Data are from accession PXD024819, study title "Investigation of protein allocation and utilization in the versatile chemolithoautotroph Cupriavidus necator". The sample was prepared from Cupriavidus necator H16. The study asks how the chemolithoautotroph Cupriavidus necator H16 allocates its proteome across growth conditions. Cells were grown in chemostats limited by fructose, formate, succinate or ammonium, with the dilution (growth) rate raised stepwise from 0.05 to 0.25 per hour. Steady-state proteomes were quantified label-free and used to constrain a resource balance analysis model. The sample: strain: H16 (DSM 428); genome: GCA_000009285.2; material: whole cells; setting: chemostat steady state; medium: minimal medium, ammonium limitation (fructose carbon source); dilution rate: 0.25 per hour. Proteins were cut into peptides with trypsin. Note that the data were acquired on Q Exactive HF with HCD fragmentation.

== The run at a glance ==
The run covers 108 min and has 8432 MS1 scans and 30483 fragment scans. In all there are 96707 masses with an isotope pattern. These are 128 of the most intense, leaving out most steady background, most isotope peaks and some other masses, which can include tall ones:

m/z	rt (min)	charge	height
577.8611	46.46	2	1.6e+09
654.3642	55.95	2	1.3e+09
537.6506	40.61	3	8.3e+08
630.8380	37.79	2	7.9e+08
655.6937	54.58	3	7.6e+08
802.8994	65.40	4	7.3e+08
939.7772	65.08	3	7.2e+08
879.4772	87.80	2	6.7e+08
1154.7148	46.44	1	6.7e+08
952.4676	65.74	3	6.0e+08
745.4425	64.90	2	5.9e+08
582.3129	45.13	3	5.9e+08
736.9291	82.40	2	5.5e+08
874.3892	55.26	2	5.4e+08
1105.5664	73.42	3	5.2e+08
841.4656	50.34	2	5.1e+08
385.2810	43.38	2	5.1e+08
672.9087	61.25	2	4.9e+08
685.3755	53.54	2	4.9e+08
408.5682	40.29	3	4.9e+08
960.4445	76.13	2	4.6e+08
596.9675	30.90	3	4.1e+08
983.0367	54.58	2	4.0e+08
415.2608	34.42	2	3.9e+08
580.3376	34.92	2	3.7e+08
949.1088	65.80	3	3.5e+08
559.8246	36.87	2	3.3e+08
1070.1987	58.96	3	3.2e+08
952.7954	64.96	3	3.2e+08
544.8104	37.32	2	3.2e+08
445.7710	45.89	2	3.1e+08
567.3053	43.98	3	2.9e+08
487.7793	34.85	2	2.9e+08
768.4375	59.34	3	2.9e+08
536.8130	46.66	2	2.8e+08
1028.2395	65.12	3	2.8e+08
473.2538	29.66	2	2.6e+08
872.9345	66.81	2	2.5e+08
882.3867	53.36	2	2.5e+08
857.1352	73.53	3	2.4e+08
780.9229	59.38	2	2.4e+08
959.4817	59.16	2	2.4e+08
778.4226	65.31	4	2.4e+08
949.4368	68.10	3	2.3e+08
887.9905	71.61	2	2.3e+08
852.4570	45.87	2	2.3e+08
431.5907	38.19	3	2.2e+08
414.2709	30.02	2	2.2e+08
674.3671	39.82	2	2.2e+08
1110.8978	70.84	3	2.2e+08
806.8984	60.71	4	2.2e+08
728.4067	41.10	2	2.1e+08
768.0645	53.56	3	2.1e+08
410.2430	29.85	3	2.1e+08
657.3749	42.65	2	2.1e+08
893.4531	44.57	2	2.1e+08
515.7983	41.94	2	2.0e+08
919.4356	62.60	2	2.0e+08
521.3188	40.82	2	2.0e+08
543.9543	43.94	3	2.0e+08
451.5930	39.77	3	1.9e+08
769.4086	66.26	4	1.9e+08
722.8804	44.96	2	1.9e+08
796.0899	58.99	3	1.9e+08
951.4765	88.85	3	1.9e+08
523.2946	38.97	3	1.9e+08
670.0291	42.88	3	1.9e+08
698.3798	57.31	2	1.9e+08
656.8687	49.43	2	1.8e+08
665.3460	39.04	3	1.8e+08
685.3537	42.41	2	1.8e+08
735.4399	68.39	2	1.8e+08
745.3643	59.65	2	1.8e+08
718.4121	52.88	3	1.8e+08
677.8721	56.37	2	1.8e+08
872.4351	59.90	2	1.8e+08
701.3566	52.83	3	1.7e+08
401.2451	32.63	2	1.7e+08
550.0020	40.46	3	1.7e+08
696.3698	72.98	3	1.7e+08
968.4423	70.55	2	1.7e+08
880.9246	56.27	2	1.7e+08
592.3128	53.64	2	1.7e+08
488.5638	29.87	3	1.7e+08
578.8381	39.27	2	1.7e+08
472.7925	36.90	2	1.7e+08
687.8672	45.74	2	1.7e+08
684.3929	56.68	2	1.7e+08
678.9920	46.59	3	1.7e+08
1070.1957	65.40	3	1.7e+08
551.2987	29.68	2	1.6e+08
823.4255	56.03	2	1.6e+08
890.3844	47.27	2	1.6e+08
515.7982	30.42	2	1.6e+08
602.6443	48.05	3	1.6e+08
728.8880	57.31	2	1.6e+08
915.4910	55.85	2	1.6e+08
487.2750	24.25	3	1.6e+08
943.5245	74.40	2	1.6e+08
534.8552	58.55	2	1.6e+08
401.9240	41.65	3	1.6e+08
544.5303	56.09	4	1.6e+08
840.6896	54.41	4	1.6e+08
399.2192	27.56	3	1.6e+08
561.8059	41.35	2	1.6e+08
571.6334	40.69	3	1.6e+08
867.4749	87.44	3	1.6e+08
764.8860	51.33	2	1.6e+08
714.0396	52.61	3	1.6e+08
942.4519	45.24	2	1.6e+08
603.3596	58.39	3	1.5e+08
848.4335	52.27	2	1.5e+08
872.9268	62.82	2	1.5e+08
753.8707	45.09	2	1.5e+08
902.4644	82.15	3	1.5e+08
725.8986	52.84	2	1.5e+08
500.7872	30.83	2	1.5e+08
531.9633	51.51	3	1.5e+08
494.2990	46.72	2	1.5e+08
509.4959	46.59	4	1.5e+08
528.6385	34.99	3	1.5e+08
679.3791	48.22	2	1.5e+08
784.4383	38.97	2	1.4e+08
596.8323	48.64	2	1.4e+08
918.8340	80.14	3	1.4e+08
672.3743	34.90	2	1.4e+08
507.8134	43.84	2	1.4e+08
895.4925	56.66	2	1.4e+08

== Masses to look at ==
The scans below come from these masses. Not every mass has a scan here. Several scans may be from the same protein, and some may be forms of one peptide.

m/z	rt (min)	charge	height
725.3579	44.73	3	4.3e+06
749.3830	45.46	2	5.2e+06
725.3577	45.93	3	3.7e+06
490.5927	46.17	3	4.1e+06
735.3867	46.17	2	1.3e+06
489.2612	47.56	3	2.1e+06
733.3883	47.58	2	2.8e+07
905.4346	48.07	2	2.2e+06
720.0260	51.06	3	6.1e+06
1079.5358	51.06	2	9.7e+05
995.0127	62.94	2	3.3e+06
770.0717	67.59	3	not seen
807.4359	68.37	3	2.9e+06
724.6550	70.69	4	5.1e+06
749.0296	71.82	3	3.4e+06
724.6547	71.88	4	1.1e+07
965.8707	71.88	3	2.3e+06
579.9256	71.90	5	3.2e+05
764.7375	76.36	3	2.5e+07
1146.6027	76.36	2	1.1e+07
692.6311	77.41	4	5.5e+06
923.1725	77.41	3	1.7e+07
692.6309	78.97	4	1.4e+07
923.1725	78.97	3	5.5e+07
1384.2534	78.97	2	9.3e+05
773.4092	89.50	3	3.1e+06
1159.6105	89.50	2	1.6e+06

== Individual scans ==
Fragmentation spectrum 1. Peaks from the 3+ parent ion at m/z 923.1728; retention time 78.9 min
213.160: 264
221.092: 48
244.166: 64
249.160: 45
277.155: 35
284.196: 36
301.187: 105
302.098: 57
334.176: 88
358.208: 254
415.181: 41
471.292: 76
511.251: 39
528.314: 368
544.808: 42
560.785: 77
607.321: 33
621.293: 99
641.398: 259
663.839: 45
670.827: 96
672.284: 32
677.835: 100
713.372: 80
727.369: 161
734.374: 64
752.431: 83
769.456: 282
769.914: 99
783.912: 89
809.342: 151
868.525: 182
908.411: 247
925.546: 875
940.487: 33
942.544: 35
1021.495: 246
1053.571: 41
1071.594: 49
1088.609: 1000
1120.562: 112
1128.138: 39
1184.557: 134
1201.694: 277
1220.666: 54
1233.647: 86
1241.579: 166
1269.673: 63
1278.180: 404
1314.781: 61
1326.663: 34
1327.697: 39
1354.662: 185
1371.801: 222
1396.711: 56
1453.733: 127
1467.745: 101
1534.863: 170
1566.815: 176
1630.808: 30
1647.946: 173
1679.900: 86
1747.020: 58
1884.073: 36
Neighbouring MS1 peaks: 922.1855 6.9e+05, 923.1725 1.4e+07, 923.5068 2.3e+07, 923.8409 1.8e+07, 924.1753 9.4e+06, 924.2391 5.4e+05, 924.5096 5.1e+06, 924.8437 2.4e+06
Annotation:
244.17  y2 +PK
301.19  y3 +G
358.21  y4 +G
471.29  y5 +I
528.31  y6 +G
641.40  y7 +L
769.46  y8 +Q
868.53  y9 +V
925.55  y10 +G
1088.61  y11 +Y
544.81  y11²⁺
1201.69  y12 +I
1314.78  y13 +L
1371.80  y14 +G
1534.86  y15 +Y
1647.95  y16 +L
1747.02  y17 +V
1884.07  y18 +H
942.54  y18²⁺
1220.67  y24²⁺
1278.18  y25²⁺ +N[Deamidated]
213.16  b2 +LV
1021.50  b10
511.25  b10²⁺
1120.56  b11 +V
560.79  b11²⁺
1233.65  b12 +L
1396.71  b13 +Y
1453.73  b14 +G
727.37  b14²⁺
1566.82  b15 +L
783.91  b15²⁺
1679.90  b16 +I
752.43  y8-NH3
1269.67  y25-NH3²⁺
221.09  internal YG
249.16  internal LY-CO
277.16  internal LY
284.20  internal GLI
302.10  internal N[Deamidated]GE
334.18  internal LYG
415.18  internal N[Deamidated]GEL
Ranked matches:
1. LVN[Deamidated]GELDAAHVLYGLIYGVQLGIGGPK (confidence 0.95)
Source protein: ABC-type transporter, periplasmic component: NitT family (H16_A0359, Q0KER1)

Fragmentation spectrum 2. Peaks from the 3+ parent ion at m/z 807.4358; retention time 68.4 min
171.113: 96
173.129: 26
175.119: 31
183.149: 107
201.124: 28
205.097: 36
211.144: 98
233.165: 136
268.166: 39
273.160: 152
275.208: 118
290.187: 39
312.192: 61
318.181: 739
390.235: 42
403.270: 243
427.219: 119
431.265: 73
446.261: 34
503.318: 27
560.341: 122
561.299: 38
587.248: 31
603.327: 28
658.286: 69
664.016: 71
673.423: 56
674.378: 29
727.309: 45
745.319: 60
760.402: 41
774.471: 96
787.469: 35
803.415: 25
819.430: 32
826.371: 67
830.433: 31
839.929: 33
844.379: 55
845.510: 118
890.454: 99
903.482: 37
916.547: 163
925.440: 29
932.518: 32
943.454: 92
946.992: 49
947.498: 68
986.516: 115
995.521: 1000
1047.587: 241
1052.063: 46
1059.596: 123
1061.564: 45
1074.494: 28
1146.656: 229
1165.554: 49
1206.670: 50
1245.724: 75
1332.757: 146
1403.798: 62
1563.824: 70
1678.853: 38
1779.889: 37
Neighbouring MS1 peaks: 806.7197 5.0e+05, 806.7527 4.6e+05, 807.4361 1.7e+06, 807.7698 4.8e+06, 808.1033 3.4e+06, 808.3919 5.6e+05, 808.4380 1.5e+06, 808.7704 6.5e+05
Annotation:
275.21  y2 +KK
390.24  y3 +D
503.32  y4 +L
560.34  y5 +G
673.42  y6 +L
774.47  y7 +T
845.51  y8 +A
916.55  y9 +A
1047.59  y10 +M
1146.66  y11 +V
1245.72  y12 +V
1332.76  y13 +S
1403.80  y14 +A
1563.82  y15 +C[Carbamidomethyl]
1678.85  y16 +D
839.93  y16²⁺
1779.89  y17 +T
890.45  y17²⁺
946.99  y18²⁺ +L
995.52  y19²⁺ +P
1052.06  y20²⁺ +I
171.11  b2 +IG
318.18  b3 +F
431.27  b4 +I
986.52  y19-H2O²⁺
290.19  a3
403.27  a4
183.15  internal IP-CO
205.10  internal GF
211.14  internal IP
312.19  internal PLT
427.22  internal PLTD
587.25  internal PLTDC[Carbamidomethyl]
658.29  internal PLTDC[Carbamidomethyl]A
947.50  y18²⁺ 13C
Ranked matches:
1. IGFIPLTDC[Carbamidomethyl]ASVVMAATLGLDKK (confidence 0.99)
Source protein: ABC-type transporter, periplasmic component: NitT family (H16_A0359, Q0KER1)

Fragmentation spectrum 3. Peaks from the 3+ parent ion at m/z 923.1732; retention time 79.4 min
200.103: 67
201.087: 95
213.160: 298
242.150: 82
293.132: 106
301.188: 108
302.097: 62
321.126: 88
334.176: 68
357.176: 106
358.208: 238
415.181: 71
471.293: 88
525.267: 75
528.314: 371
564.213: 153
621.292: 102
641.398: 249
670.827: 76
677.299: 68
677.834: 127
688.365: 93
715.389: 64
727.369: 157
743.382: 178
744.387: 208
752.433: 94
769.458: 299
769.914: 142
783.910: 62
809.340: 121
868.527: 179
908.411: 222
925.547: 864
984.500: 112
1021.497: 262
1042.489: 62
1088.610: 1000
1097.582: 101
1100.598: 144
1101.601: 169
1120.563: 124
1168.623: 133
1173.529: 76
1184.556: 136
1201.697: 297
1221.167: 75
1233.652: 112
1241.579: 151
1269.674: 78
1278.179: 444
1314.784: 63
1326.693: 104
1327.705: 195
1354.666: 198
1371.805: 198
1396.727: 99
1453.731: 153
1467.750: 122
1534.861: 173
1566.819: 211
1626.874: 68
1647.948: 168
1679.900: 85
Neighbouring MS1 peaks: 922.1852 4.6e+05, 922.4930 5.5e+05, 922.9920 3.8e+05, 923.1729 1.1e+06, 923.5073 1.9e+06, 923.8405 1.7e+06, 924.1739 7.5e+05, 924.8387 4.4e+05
Same precursor as scan 1 and at about the same time. The peaks in common include that scan's y10, y11, y12, y13, y14, y15, y16 and y25²⁺.
Annotation:
301.19  y3 +GPK
358.21  y4 +G
471.29  y5 +I
528.31  y6 +G
641.40  y7 +L
769.46  y8 +Q
868.53  y9 +V
925.55  y10 +G
1088.61  y11 +Y
1201.70  y12 +I
1314.78  y13 +L
1371.81  y14 +G
1534.86  y15 +Y
1647.95  y16 +L
1278.18  y25²⁺
1327.71  y26²⁺ +V
213.16  b2 +LV
1021.50  b10
1120.56  b11 +V
1233.65  b12 +L
1453.73  b14 +YG
727.37  b14²⁺
1566.82  b15 +L
783.91  b15²⁺
1679.90  b16 +I
752.43  y8-NH3
1269.67  y25-NH3²⁺
242.15  internal QL
302.10  internal N[Deamidated]GE
334.18  internal LYG
415.18  internal N[Deamidated]GEL
Ranked matches:
1. LVN[Deamidated]GELDAAHVLYGLIYGVQLGIGGPK (confidence 0.75)
Source protein: ABC-type transporter, periplasmic component: NitT family (H16_A0359, Q0KER1), if the peptide is right

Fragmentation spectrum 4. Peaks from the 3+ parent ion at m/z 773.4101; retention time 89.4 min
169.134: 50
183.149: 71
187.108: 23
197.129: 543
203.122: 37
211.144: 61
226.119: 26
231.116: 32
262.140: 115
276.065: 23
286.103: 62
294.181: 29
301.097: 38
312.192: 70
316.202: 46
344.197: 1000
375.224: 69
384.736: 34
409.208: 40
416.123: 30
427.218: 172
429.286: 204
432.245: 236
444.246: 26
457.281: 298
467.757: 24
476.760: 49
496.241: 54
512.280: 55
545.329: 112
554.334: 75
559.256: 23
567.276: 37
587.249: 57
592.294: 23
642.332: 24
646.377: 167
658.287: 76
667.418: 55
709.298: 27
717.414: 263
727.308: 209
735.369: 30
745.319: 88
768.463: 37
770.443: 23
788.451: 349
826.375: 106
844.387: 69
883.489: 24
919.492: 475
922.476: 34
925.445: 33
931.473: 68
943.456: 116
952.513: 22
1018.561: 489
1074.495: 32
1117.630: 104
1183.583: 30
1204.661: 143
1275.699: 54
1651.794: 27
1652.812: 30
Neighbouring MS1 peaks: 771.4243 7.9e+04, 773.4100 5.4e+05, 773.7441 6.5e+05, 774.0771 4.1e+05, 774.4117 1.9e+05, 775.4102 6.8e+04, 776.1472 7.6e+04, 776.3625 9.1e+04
Annotation:
262.14  y2 +DK
375.22  y3 +L
432.25  y4 +G
545.33  y5 +L
646.38  y6 +T
717.41  y7 +A
788.45  y8 +A
919.49  y9 +M
1018.56  y10 +V
1117.63  y11 +V
1204.66  y12 +S
1275.70  y13 +A
1651.79  y16 +TDC[Carbamidomethyl]
931.47  y18²⁺ +PL
197.13  b2 +[Delta:H(2)C(2)]-IG
344.20  b3 +F
457.28  b4 +I
554.33  b5 +P
667.42  b6 +L
768.46  b7 +T
883.49  b8 +D
770.44  y8-H2O
922.48  y18-H2O²⁺
1183.58  b11-H2O
169.13  a2
316.20  a3
429.29  a4
183.15  internal IP-CO
187.11  internal SV
203.12  internal VM-CO
211.14  internal IP
231.12  internal VM
276.07  internal DC[Carbamidomethyl]
294.18  internal PLT-H2O
312.19  internal PLT
427.22  internal PLTD
587.25  internal PLTDC[Carbamidomethyl]
658.29  internal PLTDC[Carbamidomethyl]A
1652.81  y16 13C
Ranked matches:
1. [Delta:H(2)C(2)]-IGFIPLTDC[Carbamidomethyl]ASVVMAATLGLDK (confidence 0.90)
Source protein: ABC-type transporter, periplasmic component: NitT family (H16_A0359, Q0KER1)

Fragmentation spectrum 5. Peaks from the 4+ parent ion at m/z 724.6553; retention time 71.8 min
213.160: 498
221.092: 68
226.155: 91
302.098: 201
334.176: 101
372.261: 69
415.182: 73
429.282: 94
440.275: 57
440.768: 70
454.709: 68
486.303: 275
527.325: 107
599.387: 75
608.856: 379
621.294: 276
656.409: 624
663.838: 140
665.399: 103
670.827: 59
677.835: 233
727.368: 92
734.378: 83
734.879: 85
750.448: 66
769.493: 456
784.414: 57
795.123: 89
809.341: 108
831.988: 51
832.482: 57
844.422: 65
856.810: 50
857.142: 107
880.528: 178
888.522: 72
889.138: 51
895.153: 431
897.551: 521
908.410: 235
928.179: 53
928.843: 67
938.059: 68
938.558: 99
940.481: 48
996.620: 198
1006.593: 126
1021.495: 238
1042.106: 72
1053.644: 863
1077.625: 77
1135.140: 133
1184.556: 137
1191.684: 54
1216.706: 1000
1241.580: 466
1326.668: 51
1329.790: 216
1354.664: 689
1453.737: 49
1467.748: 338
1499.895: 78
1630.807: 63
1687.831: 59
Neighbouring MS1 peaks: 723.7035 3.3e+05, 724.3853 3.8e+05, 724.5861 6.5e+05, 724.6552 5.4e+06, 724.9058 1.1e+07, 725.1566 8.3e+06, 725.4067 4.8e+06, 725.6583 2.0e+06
Against scan 1, this peptide measures about 128.10 Da heavier. Recurring here: scan 1's b2, b10, b14 and b14²⁺. Moved by the same mass: scan 1's y2 to 372.26 (y3 here), y3 to 429.28 (y4 here), y4 to 486.30 (y5 here), y5 to 599.39 (y6 here), y6 to 656.41 (y7 here).
Annotation:
372.26  y3 +PKK
429.28  y4 +G
486.30  y5 +G
599.39  y6 +I
656.41  y7 +G
769.49  y8 +L
897.55  y9 +Q
996.62  y10 +V
1053.64  y11 +G
527.33  y11²⁺
1216.71  y12 +Y
608.86  y12²⁺
1329.79  y13 +I
665.40  y13²⁺
1499.90  y15 +GL
750.45  y15²⁺
831.99  y16²⁺ +Y
888.52  y17²⁺ +L
938.06  y18²⁺ +V
1006.59  y19²⁺ +H
1042.11  y20²⁺ +A
1077.63  y21²⁺ +A
1135.14  y22²⁺ +D
1191.68  y23²⁺ +L
856.81  y25³⁺ +GE
895.15  y26³⁺ +N[Deamidated]
928.18  y27³⁺ +V
213.16  b2 +LV
1021.50  b10
1453.74  b14
727.37  b14²⁺
880.53  y9-NH3
440.77  y9-NH3²⁺
221.09  internal YG
226.16  internal PK
302.10  internal N[Deamidated]GE
334.18  internal LYG
415.18  internal N[Deamidated]GEL
832.48  y16²⁺ 13C
857.14  y25³⁺ 13C
938.56  y18²⁺ 13C
Ranked matches:
1. LVN[Deamidated]GELDAAHVLYGLIYGVQLGIGGPKK (confidence 0.95)
Source protein: ABC-type transporter, periplasmic component: NitT family (H16_A0359, Q0KER1)

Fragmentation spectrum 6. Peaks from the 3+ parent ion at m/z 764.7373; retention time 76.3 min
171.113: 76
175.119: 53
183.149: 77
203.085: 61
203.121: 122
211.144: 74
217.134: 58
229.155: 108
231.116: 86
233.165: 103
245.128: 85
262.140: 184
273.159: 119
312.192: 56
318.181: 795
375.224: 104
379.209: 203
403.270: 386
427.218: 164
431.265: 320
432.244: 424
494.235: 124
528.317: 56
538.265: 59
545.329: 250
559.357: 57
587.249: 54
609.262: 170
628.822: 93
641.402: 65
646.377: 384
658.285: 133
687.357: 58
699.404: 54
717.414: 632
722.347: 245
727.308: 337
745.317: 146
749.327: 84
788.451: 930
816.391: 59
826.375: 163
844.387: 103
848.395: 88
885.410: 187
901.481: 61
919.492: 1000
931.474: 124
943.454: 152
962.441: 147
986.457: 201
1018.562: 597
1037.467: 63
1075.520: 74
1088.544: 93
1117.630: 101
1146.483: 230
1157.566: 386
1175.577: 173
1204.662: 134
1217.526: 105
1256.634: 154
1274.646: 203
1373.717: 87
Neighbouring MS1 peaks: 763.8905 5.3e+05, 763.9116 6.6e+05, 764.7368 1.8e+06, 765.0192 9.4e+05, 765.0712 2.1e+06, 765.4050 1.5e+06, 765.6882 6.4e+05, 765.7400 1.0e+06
Compared with scan 4, the neutral mass is about 26.02 Da lighter. Recurring here: that scan's y6, y7, y8, y9, y10, y11, y12 and y18²⁺. Moved by the same mass: that scan's b2 to 171.11, b3 to 318.18, b4 to 431.27, b5 to 528.32, b6 to 641.40.
Annotation:
262.14  y2 +DK
375.22  y3 +L
432.24  y4 +G
545.33  y5 +L
646.38  y6 +T
717.41  y7 +A
788.45  y8 +A
919.49  y9 +M
1018.56  y10 +V
1117.63  y11 +V
1204.66  y12 +S
931.47  y18²⁺
171.11  b2 +IG
318.18  b3 +F
431.27  b4 +I
528.32  b5 +P
641.40  b6 +L
1088.54  b10
1175.58  b11 +S
1274.65  b12 +V
1373.72  b13 +V
699.40  y7-H2O
901.48  y9-H2O
1157.57  b11-H2O
1256.63  b12-H2O
403.27  a4
183.15  internal IP-CO
203.09  internal MA
203.12  internal VM-CO
211.14  internal IP
231.12  internal VM
312.19  internal PLT
427.22  internal PLTD
587.25  internal PLTDC[Carbamidomethyl]
658.29  internal PLTDC[Carbamidomethyl]A
Ranked matches:
1. IGFIPLTDC[Carbamidomethyl]ASVVMAATLGLDK (confidence 0.99)
Source protein: ABC-type transporter, periplasmic component: NitT family (H16_A0359, Q0KER1)

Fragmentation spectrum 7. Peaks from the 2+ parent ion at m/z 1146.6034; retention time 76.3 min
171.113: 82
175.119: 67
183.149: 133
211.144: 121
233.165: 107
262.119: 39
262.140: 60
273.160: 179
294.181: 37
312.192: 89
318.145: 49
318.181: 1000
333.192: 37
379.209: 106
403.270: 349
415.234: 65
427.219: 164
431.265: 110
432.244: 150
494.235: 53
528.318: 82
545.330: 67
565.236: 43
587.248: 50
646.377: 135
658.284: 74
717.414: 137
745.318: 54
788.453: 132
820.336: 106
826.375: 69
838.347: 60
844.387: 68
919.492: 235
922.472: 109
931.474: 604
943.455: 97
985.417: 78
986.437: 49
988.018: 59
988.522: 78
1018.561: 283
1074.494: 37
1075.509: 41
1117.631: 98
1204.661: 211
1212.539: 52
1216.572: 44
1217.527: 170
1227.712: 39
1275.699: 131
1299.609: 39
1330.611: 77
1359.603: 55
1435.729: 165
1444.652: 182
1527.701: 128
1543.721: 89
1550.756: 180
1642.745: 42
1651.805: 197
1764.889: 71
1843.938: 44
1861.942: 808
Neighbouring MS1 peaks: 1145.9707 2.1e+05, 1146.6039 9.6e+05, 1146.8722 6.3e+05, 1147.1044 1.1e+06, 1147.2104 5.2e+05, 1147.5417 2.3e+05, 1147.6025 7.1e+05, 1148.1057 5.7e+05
The same neutral mass as scan 6, in a different charge state and at about the same time. The peaks in common include scan 6's y6, y7, y8, y9, y10, y11, y12 and y18²⁺.
Annotation:
262.14  y2 +DK
432.24  y4 +GL
545.33  y5 +L
646.38  y6 +T
717.41  y7 +A
788.45  y8 +A
919.49  y9 +M
1018.56  y10 +V
1117.63  y11 +V
1204.66  y12 +S
1275.70  y13 +A
1435.73  y14 +C[Carbamidomethyl]
1550.76  y15 +D
1651.81  y16 +T
1764.89  y17 +L
1861.94  y18 +P
931.47  y18²⁺
988.02  y19²⁺ +I
171.11  b2 +IG
318.18  b3 +F
431.27  b4 +I
528.32  b5 +P
1843.94  y18-H2O
922.47  y18-H2O²⁺
403.27  a4
183.15  internal IP-CO
211.14  internal IP
294.18  internal PLT-H2O
312.19  internal PLT
415.23  internal GFIP
427.22  internal PLTD
587.25  internal PLTDC[Carbamidomethyl]
658.28  internal PLTDC[Carbamidomethyl]A
988.52  y19²⁺ 13C
Ranked matches:
1. IGFIPLTDC[Carbamidomethyl]ASVVMAATLGLDK (confidence 0.99)
Source protein: ABC-type transporter, periplasmic component: NitT family (H16_A0359, Q0KER1)

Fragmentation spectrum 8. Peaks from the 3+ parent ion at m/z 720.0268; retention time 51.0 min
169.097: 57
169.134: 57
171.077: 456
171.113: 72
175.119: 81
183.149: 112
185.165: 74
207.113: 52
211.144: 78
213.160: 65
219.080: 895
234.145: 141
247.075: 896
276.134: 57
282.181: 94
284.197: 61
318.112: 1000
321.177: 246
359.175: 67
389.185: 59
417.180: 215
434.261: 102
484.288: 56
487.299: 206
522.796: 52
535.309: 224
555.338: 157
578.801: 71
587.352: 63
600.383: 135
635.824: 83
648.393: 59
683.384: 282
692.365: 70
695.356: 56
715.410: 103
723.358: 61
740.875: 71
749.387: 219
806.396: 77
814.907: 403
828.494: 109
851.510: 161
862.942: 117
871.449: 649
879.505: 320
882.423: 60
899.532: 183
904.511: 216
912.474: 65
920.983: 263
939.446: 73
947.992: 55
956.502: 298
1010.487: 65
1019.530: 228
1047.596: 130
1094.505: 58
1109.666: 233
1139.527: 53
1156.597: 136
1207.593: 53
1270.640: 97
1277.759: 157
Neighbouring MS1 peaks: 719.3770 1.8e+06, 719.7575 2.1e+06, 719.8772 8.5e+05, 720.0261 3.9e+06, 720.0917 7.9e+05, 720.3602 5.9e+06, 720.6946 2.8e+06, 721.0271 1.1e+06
Annotation:
234.15  y2 +SK
321.18  y3 +S
434.26  y4 +L
535.31  y5 +T
648.39  y6 +I
904.51  y9 +GQA
1019.53  y10 +N[Deamidated]
1156.60  y11 +H
578.80  y11²⁺
1270.64  y12 +N
635.82  y12²⁺
692.37  y13²⁺ +L
749.39  y14²⁺ +N
814.91  y15²⁺ +M
871.45  y16²⁺ +L
920.98  y17²⁺ +V
956.50  y18²⁺ +A
247.08  b2 +DM
318.11  b3 +A
417.18  b4 +V
1139.53  b10
740.88  y14-NH3²⁺
806.40  y15-NH3²⁺
862.94  y16-NH3²⁺
912.47  y17-NH3²⁺
947.99  y18-NH3²⁺
219.08  a2
389.19  a4
171.11  internal AV
185.17  internal VL-CO
213.16  internal VL
284.20  internal AVL
359.18  internal LMN
Ranked matches:
1. DMAVLMNLNHN[Deamidated]GQAITLSSK (confidence 0.99)
Source protein: ABC-type transporter, periplasmic component: NitT family (H16_A0359, Q0KER1)

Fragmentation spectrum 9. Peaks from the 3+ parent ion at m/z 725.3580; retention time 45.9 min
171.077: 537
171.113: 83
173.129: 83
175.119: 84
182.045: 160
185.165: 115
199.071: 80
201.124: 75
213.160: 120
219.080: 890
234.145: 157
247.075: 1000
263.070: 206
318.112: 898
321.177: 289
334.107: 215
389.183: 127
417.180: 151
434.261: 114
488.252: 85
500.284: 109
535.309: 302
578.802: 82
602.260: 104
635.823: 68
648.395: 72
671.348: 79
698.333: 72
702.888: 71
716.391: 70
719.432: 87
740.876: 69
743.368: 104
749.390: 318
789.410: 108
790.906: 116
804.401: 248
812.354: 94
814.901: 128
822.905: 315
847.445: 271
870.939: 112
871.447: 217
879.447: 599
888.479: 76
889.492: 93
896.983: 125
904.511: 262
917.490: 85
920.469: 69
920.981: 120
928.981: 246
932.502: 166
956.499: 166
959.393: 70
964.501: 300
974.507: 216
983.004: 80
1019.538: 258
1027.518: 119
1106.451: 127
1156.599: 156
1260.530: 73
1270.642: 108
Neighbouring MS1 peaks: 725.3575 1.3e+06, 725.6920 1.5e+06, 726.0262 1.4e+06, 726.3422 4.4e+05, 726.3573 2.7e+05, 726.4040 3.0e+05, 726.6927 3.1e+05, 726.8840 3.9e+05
Against scan 8, this peptide measures about 15.99 Da heavier. Shared peaks include scan 8's y6, y9, y10, y11, y11²⁺, y12, y12²⁺ and y14²⁺. Shifted by that mass, divided by the ion's charge: that scan's y15²⁺ to 822.91, y16²⁺ to 879.45, y17²⁺ to 928.98, y18²⁺ to 964.50.
Annotation:
234.15  y2 +SK
321.18  y3 +S
434.26  y4 +L
535.31  y5 +T
648.40  y6 +I
719.43  y7 +A
904.51  y9 +GQ
1019.54  y10 +N[Deamidated]
1156.60  y11 +H
578.80  y11²⁺
1270.64  y12 +N
635.82  y12²⁺
749.39  y14²⁺ +NL
822.91  y15²⁺ +M[Oxidation]
879.45  y16²⁺ +L
928.98  y17²⁺ +V
964.50  y18²⁺ +A
247.08  b2 +DM
318.11  b3 +A
417.18  b4 +V
740.88  y14-NH3²⁺
790.91  y15-CH4SO²⁺
847.45  y16-CH4SO²⁺
870.94  y16-NH3²⁺
896.98  y17-CH4SO²⁺
920.47  y17-NH3²⁺
932.50  y18-CH4SO²⁺
219.08  a2
389.18  a4
171.11  internal AV
173.13  internal LS-CO
185.17  internal VL-CO
201.12  internal LS
213.16  internal VL
488.25  internal LM[Oxidation]NL
871.45  y16-NH3²⁺ 13C
Ranked matches:
1. DMAVLM[Oxidation]NLNHN[Deamidated]GQAITLSSK (confidence 0.99)
Source protein: ABC-type transporter, periplasmic component: NitT family (H16_A0359, Q0KER1)

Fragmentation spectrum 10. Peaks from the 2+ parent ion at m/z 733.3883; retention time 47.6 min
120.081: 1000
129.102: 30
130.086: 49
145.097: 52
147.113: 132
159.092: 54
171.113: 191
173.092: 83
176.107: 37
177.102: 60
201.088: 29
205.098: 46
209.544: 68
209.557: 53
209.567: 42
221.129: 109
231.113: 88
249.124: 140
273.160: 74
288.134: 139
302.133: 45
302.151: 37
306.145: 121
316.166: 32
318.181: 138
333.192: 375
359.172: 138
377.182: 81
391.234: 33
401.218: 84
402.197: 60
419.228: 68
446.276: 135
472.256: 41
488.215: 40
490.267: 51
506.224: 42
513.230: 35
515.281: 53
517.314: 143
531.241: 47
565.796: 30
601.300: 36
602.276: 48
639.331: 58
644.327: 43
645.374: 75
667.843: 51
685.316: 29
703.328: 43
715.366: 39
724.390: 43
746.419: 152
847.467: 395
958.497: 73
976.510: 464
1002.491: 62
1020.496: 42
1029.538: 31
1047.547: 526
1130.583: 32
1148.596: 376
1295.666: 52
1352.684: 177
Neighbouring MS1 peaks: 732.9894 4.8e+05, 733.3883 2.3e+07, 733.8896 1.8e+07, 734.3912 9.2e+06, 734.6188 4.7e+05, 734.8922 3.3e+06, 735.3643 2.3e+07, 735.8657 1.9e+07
Annotation:
147.11  y1 +K
333.19  y2 +W
446.28  y3 +I
517.31  y4 +A
645.37  y5 +Q
746.42  y6 +T
847.47  y7 +T
976.51  y8 +E
1047.55  y9 +A
1148.60  y10 +T
1295.67  y11 +F
1352.68  y12 +G
171.11  b2 +IG
318.18  b3 +F
419.23  b4 +T
490.27  b5 +A
1020.50  b10
129.10  y1-H2O
130.09  y1-NH3
316.17  y2-NH3
958.50  y8-H2O
1029.54  y9-H2O
1130.58  y10-H2O
565.80  y10-H2O²⁺
639.33  y11-H2O²⁺
667.84  y12-H2O²⁺
401.22  b4-H2O
472.26  b5-H2O
601.30  b6-H2O
1002.49  b10-H2O
391.23  a4
724.39  precursor-H2O²⁺
145.10  internal TA-CO
173.09  internal TA
177.10  internal GF-CO
201.09  internal AE
205.10  internal GF
221.13  internal FT-CO
231.11  internal FT-H2O
249.12  internal FT
288.13  internal GFT-H2O
302.13  internal TAE
306.15  internal GFT
377.18  internal GFTA
402.20  internal TTQA
120.08  imm. F
159.09  imm. W
Ranked matches:
1. IGFTAETTQAIWK (confidence 0.99)
Source protein: ABC-type transporter, periplasmic component: NitT family (H16_A0359, Q0KER1)

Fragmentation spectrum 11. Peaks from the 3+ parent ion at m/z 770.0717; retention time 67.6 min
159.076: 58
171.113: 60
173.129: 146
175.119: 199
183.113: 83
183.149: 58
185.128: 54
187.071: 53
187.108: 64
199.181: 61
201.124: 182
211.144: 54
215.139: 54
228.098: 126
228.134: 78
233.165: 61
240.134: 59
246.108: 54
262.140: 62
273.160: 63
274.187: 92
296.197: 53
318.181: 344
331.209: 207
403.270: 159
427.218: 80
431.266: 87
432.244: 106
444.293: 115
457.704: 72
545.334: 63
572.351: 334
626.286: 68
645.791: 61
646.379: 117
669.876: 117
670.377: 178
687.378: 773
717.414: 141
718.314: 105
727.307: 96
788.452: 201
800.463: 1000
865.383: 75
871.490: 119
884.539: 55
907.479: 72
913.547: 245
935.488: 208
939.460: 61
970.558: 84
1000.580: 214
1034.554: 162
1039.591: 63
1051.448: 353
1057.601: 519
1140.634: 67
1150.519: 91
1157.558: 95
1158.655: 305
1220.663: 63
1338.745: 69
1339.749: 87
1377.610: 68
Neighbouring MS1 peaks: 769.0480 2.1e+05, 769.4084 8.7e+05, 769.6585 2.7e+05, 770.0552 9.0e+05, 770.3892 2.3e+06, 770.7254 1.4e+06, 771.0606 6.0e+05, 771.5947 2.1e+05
Compared with scan 7, this peptide measures about 16.00 Da heavier. The peaks in common include that scan's b3, b4, y2, y4, y5, y6, y7 and y8. Moved by the same mass: scan 7's y9 to 935.49, y10 to 1034.55, y12 to 1220.66.
Annotation:
262.14  y2 +DK
432.24  y4 +GL
545.33  y5 +L
646.38  y6 +T
717.41  y7 +A
788.45  y8 +A
935.49  y9 +M[Oxidation]
1034.55  y10 +V
1220.66  y12 +SV
171.11  b2 +IG
318.18  b3 +F
431.27  b4 +I
871.49  y9-CH4SO
970.56  y10-CH4SO
1157.56  b11-H2O
403.27  a4
Ranked matches:
1. IGFIPLTDC[Carbamidomethyl]ASVVM[Oxidation]AATLGLDK (confidence 0.99)
Source protein: ABC-type transporter, periplasmic component: NitT family (H16_A0359, Q0KER1)

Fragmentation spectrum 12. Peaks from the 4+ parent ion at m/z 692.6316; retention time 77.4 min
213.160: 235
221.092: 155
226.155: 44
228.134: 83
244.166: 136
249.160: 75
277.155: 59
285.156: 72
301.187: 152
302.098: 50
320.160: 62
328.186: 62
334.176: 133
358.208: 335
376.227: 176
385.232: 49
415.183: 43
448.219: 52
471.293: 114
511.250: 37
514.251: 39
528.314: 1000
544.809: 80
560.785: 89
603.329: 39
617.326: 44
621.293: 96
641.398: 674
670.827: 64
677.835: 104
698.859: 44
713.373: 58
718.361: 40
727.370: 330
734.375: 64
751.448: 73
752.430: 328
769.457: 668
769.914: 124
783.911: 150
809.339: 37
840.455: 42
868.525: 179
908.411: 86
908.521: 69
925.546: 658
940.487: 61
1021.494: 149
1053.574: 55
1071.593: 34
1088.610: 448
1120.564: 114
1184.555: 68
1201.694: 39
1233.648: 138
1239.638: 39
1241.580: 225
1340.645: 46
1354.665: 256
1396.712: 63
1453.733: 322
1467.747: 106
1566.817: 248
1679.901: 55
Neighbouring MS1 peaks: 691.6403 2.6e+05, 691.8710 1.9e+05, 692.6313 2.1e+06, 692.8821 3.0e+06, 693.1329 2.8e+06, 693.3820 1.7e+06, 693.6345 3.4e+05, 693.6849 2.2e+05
Same neutral mass as scan 1, in a different charge state, but 2 min earlier. Recurring here: that scan's y6, y7, y8, y9, y10, y11, y11²⁺ and y12.
Annotation:
244.17  y2 +PK
301.19  y3 +G
358.21  y4 +G
471.29  y5 +I
528.31  y6 +G
641.40  y7 +L
769.46  y8 +Q
385.23  y8²⁺
868.53  y9 +V
925.55  y10 +G
1088.61  y11 +Y
544.81  y11²⁺
1201.69  y12 +I
213.16  b2 +LV
328.19  b3 +N[Deamidated]
514.25  b5 +GE
1021.49  b10
511.25  b10²⁺
1120.56  b11 +V
560.79  b11²⁺
1233.65  b12 +L
617.33  b12²⁺
1396.71  b13 +Y
698.86  b13²⁺
1453.73  b14 +G
727.37  b14²⁺
1566.82  b15 +L
783.91  b15²⁺
1679.90  b16 +I
840.46  b16²⁺
226.16  y2-H2O
752.43  y8-NH3
908.52  y10-NH3
1071.59  y11-NH3
718.36  b14-H2O²⁺
221.09  internal YG
228.13  internal VQ
249.16  internal LY-CO
277.16  internal LY
285.16  internal GVQ
302.10  internal N[Deamidated]GE
320.16  internal YGV
334.18  internal LYG
415.18  internal N[Deamidated]GEL
448.22  internal YGVQ
Ranked matches:
1. LVN[Deamidated]GELDAAHVLYGLIYGVQLGIGGPK (confidence 0.98)
Source protein: ABC-type transporter, periplasmic component: NitT family (H16_A0359, Q0KER1)

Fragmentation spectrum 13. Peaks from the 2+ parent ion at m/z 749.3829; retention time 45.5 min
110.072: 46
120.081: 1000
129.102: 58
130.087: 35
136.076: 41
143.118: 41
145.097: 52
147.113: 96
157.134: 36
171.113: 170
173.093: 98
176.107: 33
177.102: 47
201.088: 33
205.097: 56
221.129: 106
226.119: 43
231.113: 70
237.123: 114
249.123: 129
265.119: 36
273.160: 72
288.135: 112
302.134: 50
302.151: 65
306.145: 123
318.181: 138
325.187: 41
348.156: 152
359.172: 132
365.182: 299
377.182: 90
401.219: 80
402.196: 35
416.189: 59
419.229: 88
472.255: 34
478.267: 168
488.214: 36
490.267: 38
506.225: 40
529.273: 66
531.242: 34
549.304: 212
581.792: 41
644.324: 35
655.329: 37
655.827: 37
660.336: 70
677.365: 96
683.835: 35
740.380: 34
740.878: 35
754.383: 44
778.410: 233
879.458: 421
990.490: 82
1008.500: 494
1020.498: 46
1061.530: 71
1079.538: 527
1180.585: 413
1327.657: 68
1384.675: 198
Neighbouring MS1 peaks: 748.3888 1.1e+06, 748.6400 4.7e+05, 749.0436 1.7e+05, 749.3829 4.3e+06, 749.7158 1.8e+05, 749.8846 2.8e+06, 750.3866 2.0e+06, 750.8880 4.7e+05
Relative to scan 10, this peptide measures about 31.99 Da heavier. Recurring here: that scan's b2, b3, b4, b5, b10 and y1. Moved by the same mass: that scan's y2 to 365.18, y3 to 478.27, y4 to 549.30, y5 to 677.37, y6 to 778.41.
Annotation:
147.11  y1 +K
365.18  y2 +W[Dioxidation]
478.27  y3 +I
549.30  y4 +A
677.37  y5 +Q
778.41  y6 +T
879.46  y7 +T
1008.50  y8 +E
1079.54  y9 +A
1180.59  y10 +T
1327.66  y11 +F
1384.68  y12 +G
171.11  b2 +IG
318.18  b3 +F
419.23  b4 +T
490.27  b5 +A
1020.50  b10
129.10  y1-H2O
130.09  y1-NH3
348.16  y2-NH3
660.34  y5-NH3
990.49  y8-H2O
1061.53  y9-H2O
581.79  y10-H2O²⁺
655.33  y11-H2O²⁺
683.84  y12-H2O²⁺
401.22  b4-H2O
472.26  b5-H2O
143.12  a2
740.38  precursor-H2O²⁺
145.10  internal TA-CO
173.09  internal TA
177.10  internal GF-CO
201.09  internal AE
205.10  internal GF
221.13  internal FT-CO
231.11  internal FT-H2O
249.12  internal FT
288.14  internal GFT-H2O
302.13  internal TAE
306.15  internal GFT
377.18  internal GFTA
402.20  internal TTQA
120.08  imm. F
655.83  y11-H2O²⁺ 13C
740.88  precursor-H2O²⁺ 13C
Ranked matches:
1. IGFTAETTQAIW[Dioxidation]K (confidence 0.90)
Source protein: ABC-type transporter, periplasmic component: NitT family (H16_A0359, Q0KER1)

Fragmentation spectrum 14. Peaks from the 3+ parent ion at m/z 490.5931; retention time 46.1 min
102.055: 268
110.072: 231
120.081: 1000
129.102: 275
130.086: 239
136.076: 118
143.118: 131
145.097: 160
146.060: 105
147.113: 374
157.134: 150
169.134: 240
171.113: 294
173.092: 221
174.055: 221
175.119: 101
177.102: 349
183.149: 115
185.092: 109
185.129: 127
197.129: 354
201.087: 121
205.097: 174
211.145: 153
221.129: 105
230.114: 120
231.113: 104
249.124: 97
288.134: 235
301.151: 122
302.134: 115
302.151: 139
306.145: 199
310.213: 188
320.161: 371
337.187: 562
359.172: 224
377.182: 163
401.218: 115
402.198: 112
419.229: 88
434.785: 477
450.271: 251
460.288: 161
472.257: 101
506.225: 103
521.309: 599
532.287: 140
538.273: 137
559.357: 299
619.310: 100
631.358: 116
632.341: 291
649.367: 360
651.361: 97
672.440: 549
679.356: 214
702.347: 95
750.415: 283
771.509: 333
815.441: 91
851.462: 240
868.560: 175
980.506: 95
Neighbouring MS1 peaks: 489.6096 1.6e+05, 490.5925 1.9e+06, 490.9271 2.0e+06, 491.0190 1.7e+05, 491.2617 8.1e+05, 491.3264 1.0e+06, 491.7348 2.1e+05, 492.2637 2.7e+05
Compared with scan 10, the neutral mass is about 4.00 Da heavier. Shared peaks include that scan's b2, b4 and y1. Moved by the same mass: that scan's y2 to 337.19, y3 to 450.27, y4 to 521.31, y5 to 649.37, y6 to 750.42.
Annotation:
147.11  y1 +K
337.19  y2 +W[Trp->Kynurenin]
450.27  y3 +I
521.31  y4 +A
649.37  y5 +Q
750.42  y6 +T
851.46  y7 +T
980.51  y8 +E
171.11  b2 +IG
419.23  b4 +FT
619.31  b6 +AE
129.10  y1-H2O
130.09  y1-NH3
320.16  y2-NH3
632.34  y5-NH3
401.22  b4-H2O
472.26  b5-H2O
702.35  b7-H2O
143.12  a2
288.13  internal GFT-H2O
301.15  internal TQA
302.13  internal TAE
306.15  internal GFT
377.18  internal GFTA
402.20  internal TTQA
102.06  imm. E
120.08  imm. F
Ranked matches:
1. IGFTAETTQAIW[Trp->Kynurenin]K (confidence 0.90)
Source protein: ABC-type transporter, periplasmic component: NitT family (H16_A0359, Q0KER1)

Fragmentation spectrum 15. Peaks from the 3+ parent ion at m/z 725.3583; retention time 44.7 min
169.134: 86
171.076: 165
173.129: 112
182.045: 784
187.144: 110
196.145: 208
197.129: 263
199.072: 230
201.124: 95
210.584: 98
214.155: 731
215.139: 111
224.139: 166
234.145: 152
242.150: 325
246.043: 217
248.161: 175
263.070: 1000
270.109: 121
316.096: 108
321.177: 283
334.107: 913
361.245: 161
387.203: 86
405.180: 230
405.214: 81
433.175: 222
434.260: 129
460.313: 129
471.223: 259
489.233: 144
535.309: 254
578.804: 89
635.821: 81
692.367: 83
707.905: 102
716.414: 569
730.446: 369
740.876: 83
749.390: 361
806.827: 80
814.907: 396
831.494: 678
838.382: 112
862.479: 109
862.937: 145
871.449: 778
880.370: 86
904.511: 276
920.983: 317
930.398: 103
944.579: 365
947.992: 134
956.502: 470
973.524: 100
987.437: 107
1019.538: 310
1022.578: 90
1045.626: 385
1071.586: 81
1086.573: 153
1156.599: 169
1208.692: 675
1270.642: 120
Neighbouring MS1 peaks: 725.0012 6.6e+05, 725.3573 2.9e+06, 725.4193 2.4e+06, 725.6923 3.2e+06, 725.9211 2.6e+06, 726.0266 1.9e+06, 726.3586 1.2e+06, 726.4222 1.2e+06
The same precursor as scan 9. A modification may sit on another residue here, which would move the fragments between the two sites. Shared peaks include scan 9's y5, y9, y10, y11, y11²⁺, y12, y12²⁺ and y14²⁺.
Annotation:
234.15  y2 +SK
321.18  y3 +S
434.26  y4 +L
535.31  y5 +T
904.51  y9
1019.54  y10 +N[Deamidated]
1156.60  y11 +H
578.80  y11²⁺
1270.64  y12 +N
635.82  y12²⁺
692.37  y13²⁺ +L
749.39  y14²⁺ +N
814.91  y15²⁺ +M
871.45  y16²⁺ +L
920.98  y17²⁺ +V
956.50  y18²⁺ +A
263.07  b2 +DM[Oxidation]
334.11  b3 +A
433.18  b4 +V
740.88  y14-NH3²⁺
862.94  y16-NH3²⁺
947.99  y18-NH3²⁺
199.07  b2-CH4SO
270.11  b3-CH4SO
316.10  b3-H2O
405.18  a4
173.13  internal LS-CO
187.14  internal IT-CO
197.13  internal IT-H2O
201.12  internal LS
215.14  internal IT
Ranked matches:
1. DM[Oxidation]AVLMNLNHN[Deamidated]GQAITLSSK (confidence 0.99)
Source protein: ABC-type transporter, periplasmic component: NitT family (H16_A0359, Q0KER1)

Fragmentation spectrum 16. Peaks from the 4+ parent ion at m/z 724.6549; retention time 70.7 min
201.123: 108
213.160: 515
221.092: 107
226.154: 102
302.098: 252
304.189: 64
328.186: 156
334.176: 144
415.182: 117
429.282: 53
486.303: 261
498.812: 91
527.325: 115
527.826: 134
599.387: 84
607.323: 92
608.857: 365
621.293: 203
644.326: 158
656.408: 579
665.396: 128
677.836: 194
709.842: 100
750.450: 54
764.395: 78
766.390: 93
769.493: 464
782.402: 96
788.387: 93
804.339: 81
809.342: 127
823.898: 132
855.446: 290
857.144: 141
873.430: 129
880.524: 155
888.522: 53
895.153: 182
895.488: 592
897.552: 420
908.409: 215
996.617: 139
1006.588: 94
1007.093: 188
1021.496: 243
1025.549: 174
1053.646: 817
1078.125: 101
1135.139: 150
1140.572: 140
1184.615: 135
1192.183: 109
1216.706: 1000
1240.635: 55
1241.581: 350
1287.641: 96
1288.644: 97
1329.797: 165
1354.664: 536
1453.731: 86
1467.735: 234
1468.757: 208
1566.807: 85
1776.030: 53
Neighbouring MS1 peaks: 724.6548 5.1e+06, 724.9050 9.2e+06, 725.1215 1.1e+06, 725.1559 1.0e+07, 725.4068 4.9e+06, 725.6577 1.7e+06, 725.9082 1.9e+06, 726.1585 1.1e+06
The same precursor as scan 5. Shared peaks include that scan's y12²⁺, y13, y13²⁺, y15²⁺, y17²⁺, y19²⁺, y22²⁺ and y26³⁺.
Annotation:
429.28  y4
486.30  y5 +G
599.39  y6 +I
656.41  y7 +G
769.49  y8 +L
897.55  y9 +Q
996.62  y10 +V
498.81  y10²⁺
1053.65  y11 +G
527.33  y11²⁺
1216.71  y12 +Y
608.86  y12²⁺
1329.80  y13 +I
665.40  y13²⁺
750.45  y15²⁺ +GL
1776.03  y17 +LY
888.52  y17²⁺
1006.59  y19²⁺ +HV
1135.14  y22²⁺ +DAA
895.15  y26³⁺
213.16  b2 +LV
328.19  b3 +N[Deamidated]
1021.50  b10
1453.73  b14
1566.81  b15 +L
880.52  y9-NH3
221.09  internal YG
226.15  internal PK
302.10  internal N[Deamidated]GE
334.18  internal LYG
415.18  internal N[Deamidated]GEL
527.83  y11²⁺ 13C
1007.09  y19²⁺ 13C
Ranked matches:
1. LVN[Deamidated]GELDAAHVLYGLIYGVQLGIGGPKK (confidence 0.98)
Source protein: ABC-type transporter, periplasmic component: NitT family (H16_A0359, Q0KER1)

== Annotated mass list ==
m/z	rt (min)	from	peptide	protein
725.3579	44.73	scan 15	DM[Oxidation]AVLMNLNHN[Deamidated]GQAITLSSK	ABC-type transporter, periplasmic component: NitT family (Q0KER1)
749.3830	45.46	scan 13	IGFTAETTQAIW[Dioxidation]K	ABC-type transporter, periplasmic component: NitT family (Q0KER1)
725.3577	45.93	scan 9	DMAVLM[Oxidation]NLNHN[Deamidated]GQAITLSSK	ABC-type transporter, periplasmic component: NitT family (Q0KER1)
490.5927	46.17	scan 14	IGFTAETTQAIW[Trp->Kynurenin]K	ABC-type transporter, periplasmic component: NitT family (Q0KER1)
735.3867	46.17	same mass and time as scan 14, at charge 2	IGFTAETTQAIW[Trp->Kynurenin]K	ABC-type transporter, periplasmic component: NitT family (Q0KER1)
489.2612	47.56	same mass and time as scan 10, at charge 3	IGFTAETTQAIWK	ABC-type transporter, periplasmic component: NitT family (Q0KER1)
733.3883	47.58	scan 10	IGFTAETTQAIWK	ABC-type transporter, periplasmic component: NitT family (Q0KER1)
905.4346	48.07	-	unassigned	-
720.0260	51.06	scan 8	DMAVLMNLNHN[Deamidated]GQAITLSSK	ABC-type transporter, periplasmic component: NitT family (Q0KER1)
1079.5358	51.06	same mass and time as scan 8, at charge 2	DMAVLMNLNHN[Deamidated]GQAITLSSK	ABC-type transporter, periplasmic component: NitT family (Q0KER1)
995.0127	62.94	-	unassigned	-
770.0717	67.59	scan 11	IGFIPLTDC[Carbamidomethyl]ASVVM[Oxidation]AATLGLDK	ABC-type transporter, periplasmic component: NitT family (Q0KER1)
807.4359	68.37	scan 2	IGFIPLTDC[Carbamidomethyl]ASVVMAATLGLDKK	ABC-type transporter, periplasmic component: NitT family (Q0KER1)
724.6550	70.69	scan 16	LVN[Deamidated]GELDAAHVLYGLIYGVQLGIGGPKK	ABC-type transporter, periplasmic component: NitT family (Q0KER1)
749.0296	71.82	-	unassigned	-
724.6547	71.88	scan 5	LVN[Deamidated]GELDAAHVLYGLIYGVQLGIGGPKK	ABC-type transporter, periplasmic component: NitT family (Q0KER1)
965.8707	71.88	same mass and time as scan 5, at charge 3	LVN[Deamidated]GELDAAHVLYGLIYGVQLGIGGPKK	ABC-type transporter, periplasmic component: NitT family (Q0KER1)
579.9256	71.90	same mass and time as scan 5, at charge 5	LVN[Deamidated]GELDAAHVLYGLIYGVQLGIGGPKK	ABC-type transporter, periplasmic component: NitT family (Q0KER1)
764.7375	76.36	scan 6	IGFIPLTDC[Carbamidomethyl]ASVVMAATLGLDK	ABC-type transporter, periplasmic component: NitT family (Q0KER1)
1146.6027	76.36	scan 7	IGFIPLTDC[Carbamidomethyl]ASVVMAATLGLDK	ABC-type transporter, periplasmic component: NitT family (Q0KER1)
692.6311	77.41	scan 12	LVN[Deamidated]GELDAAHVLYGLIYGVQLGIGGPK	ABC-type transporter, periplasmic component: NitT family (Q0KER1)
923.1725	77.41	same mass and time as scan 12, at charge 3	LVN[Deamidated]GELDAAHVLYGLIYGVQLGIGGPK	ABC-type transporter, periplasmic component: NitT family (Q0KER1)
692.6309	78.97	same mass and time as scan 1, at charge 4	LVN[Deamidated]GELDAAHVLYGLIYGVQLGIGGPK	ABC-type transporter, periplasmic component: NitT family (Q0KER1)
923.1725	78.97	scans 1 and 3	LVN[Deamidated]GELDAAHVLYGLIYGVQLGIGGPK	ABC-type transporter, periplasmic component: NitT family (Q0KER1)
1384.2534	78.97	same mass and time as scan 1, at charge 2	LVN[Deamidated]GELDAAHVLYGLIYGVQLGIGGPK	ABC-type transporter, periplasmic component: NitT family (Q0KER1)
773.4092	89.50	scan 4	[Delta:H(2)C(2)]-IGFIPLTDC[Carbamidomethyl]ASVVMAATLGLDK	ABC-type transporter, periplasmic component: NitT family (Q0KER1)
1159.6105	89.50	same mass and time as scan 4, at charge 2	[Delta:H(2)C(2)]-IGFIPLTDC[Carbamidomethyl]ASVVMAATLGLDK	ABC-type transporter, periplasmic component: NitT family (Q0KER1)

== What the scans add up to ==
- Scans 1, 2, 4, 5, 6, 7, 8, 9, 10, 11, 12, 13, 14, 15 and 16: 6 peptides of ABC-type transporter, periplasmic component: NitT family (H16_A0359, Q0KER1). These scans cover residues 70-92, 112-159 and 249-261 of its 436 residues. Scan 3 may belong here too.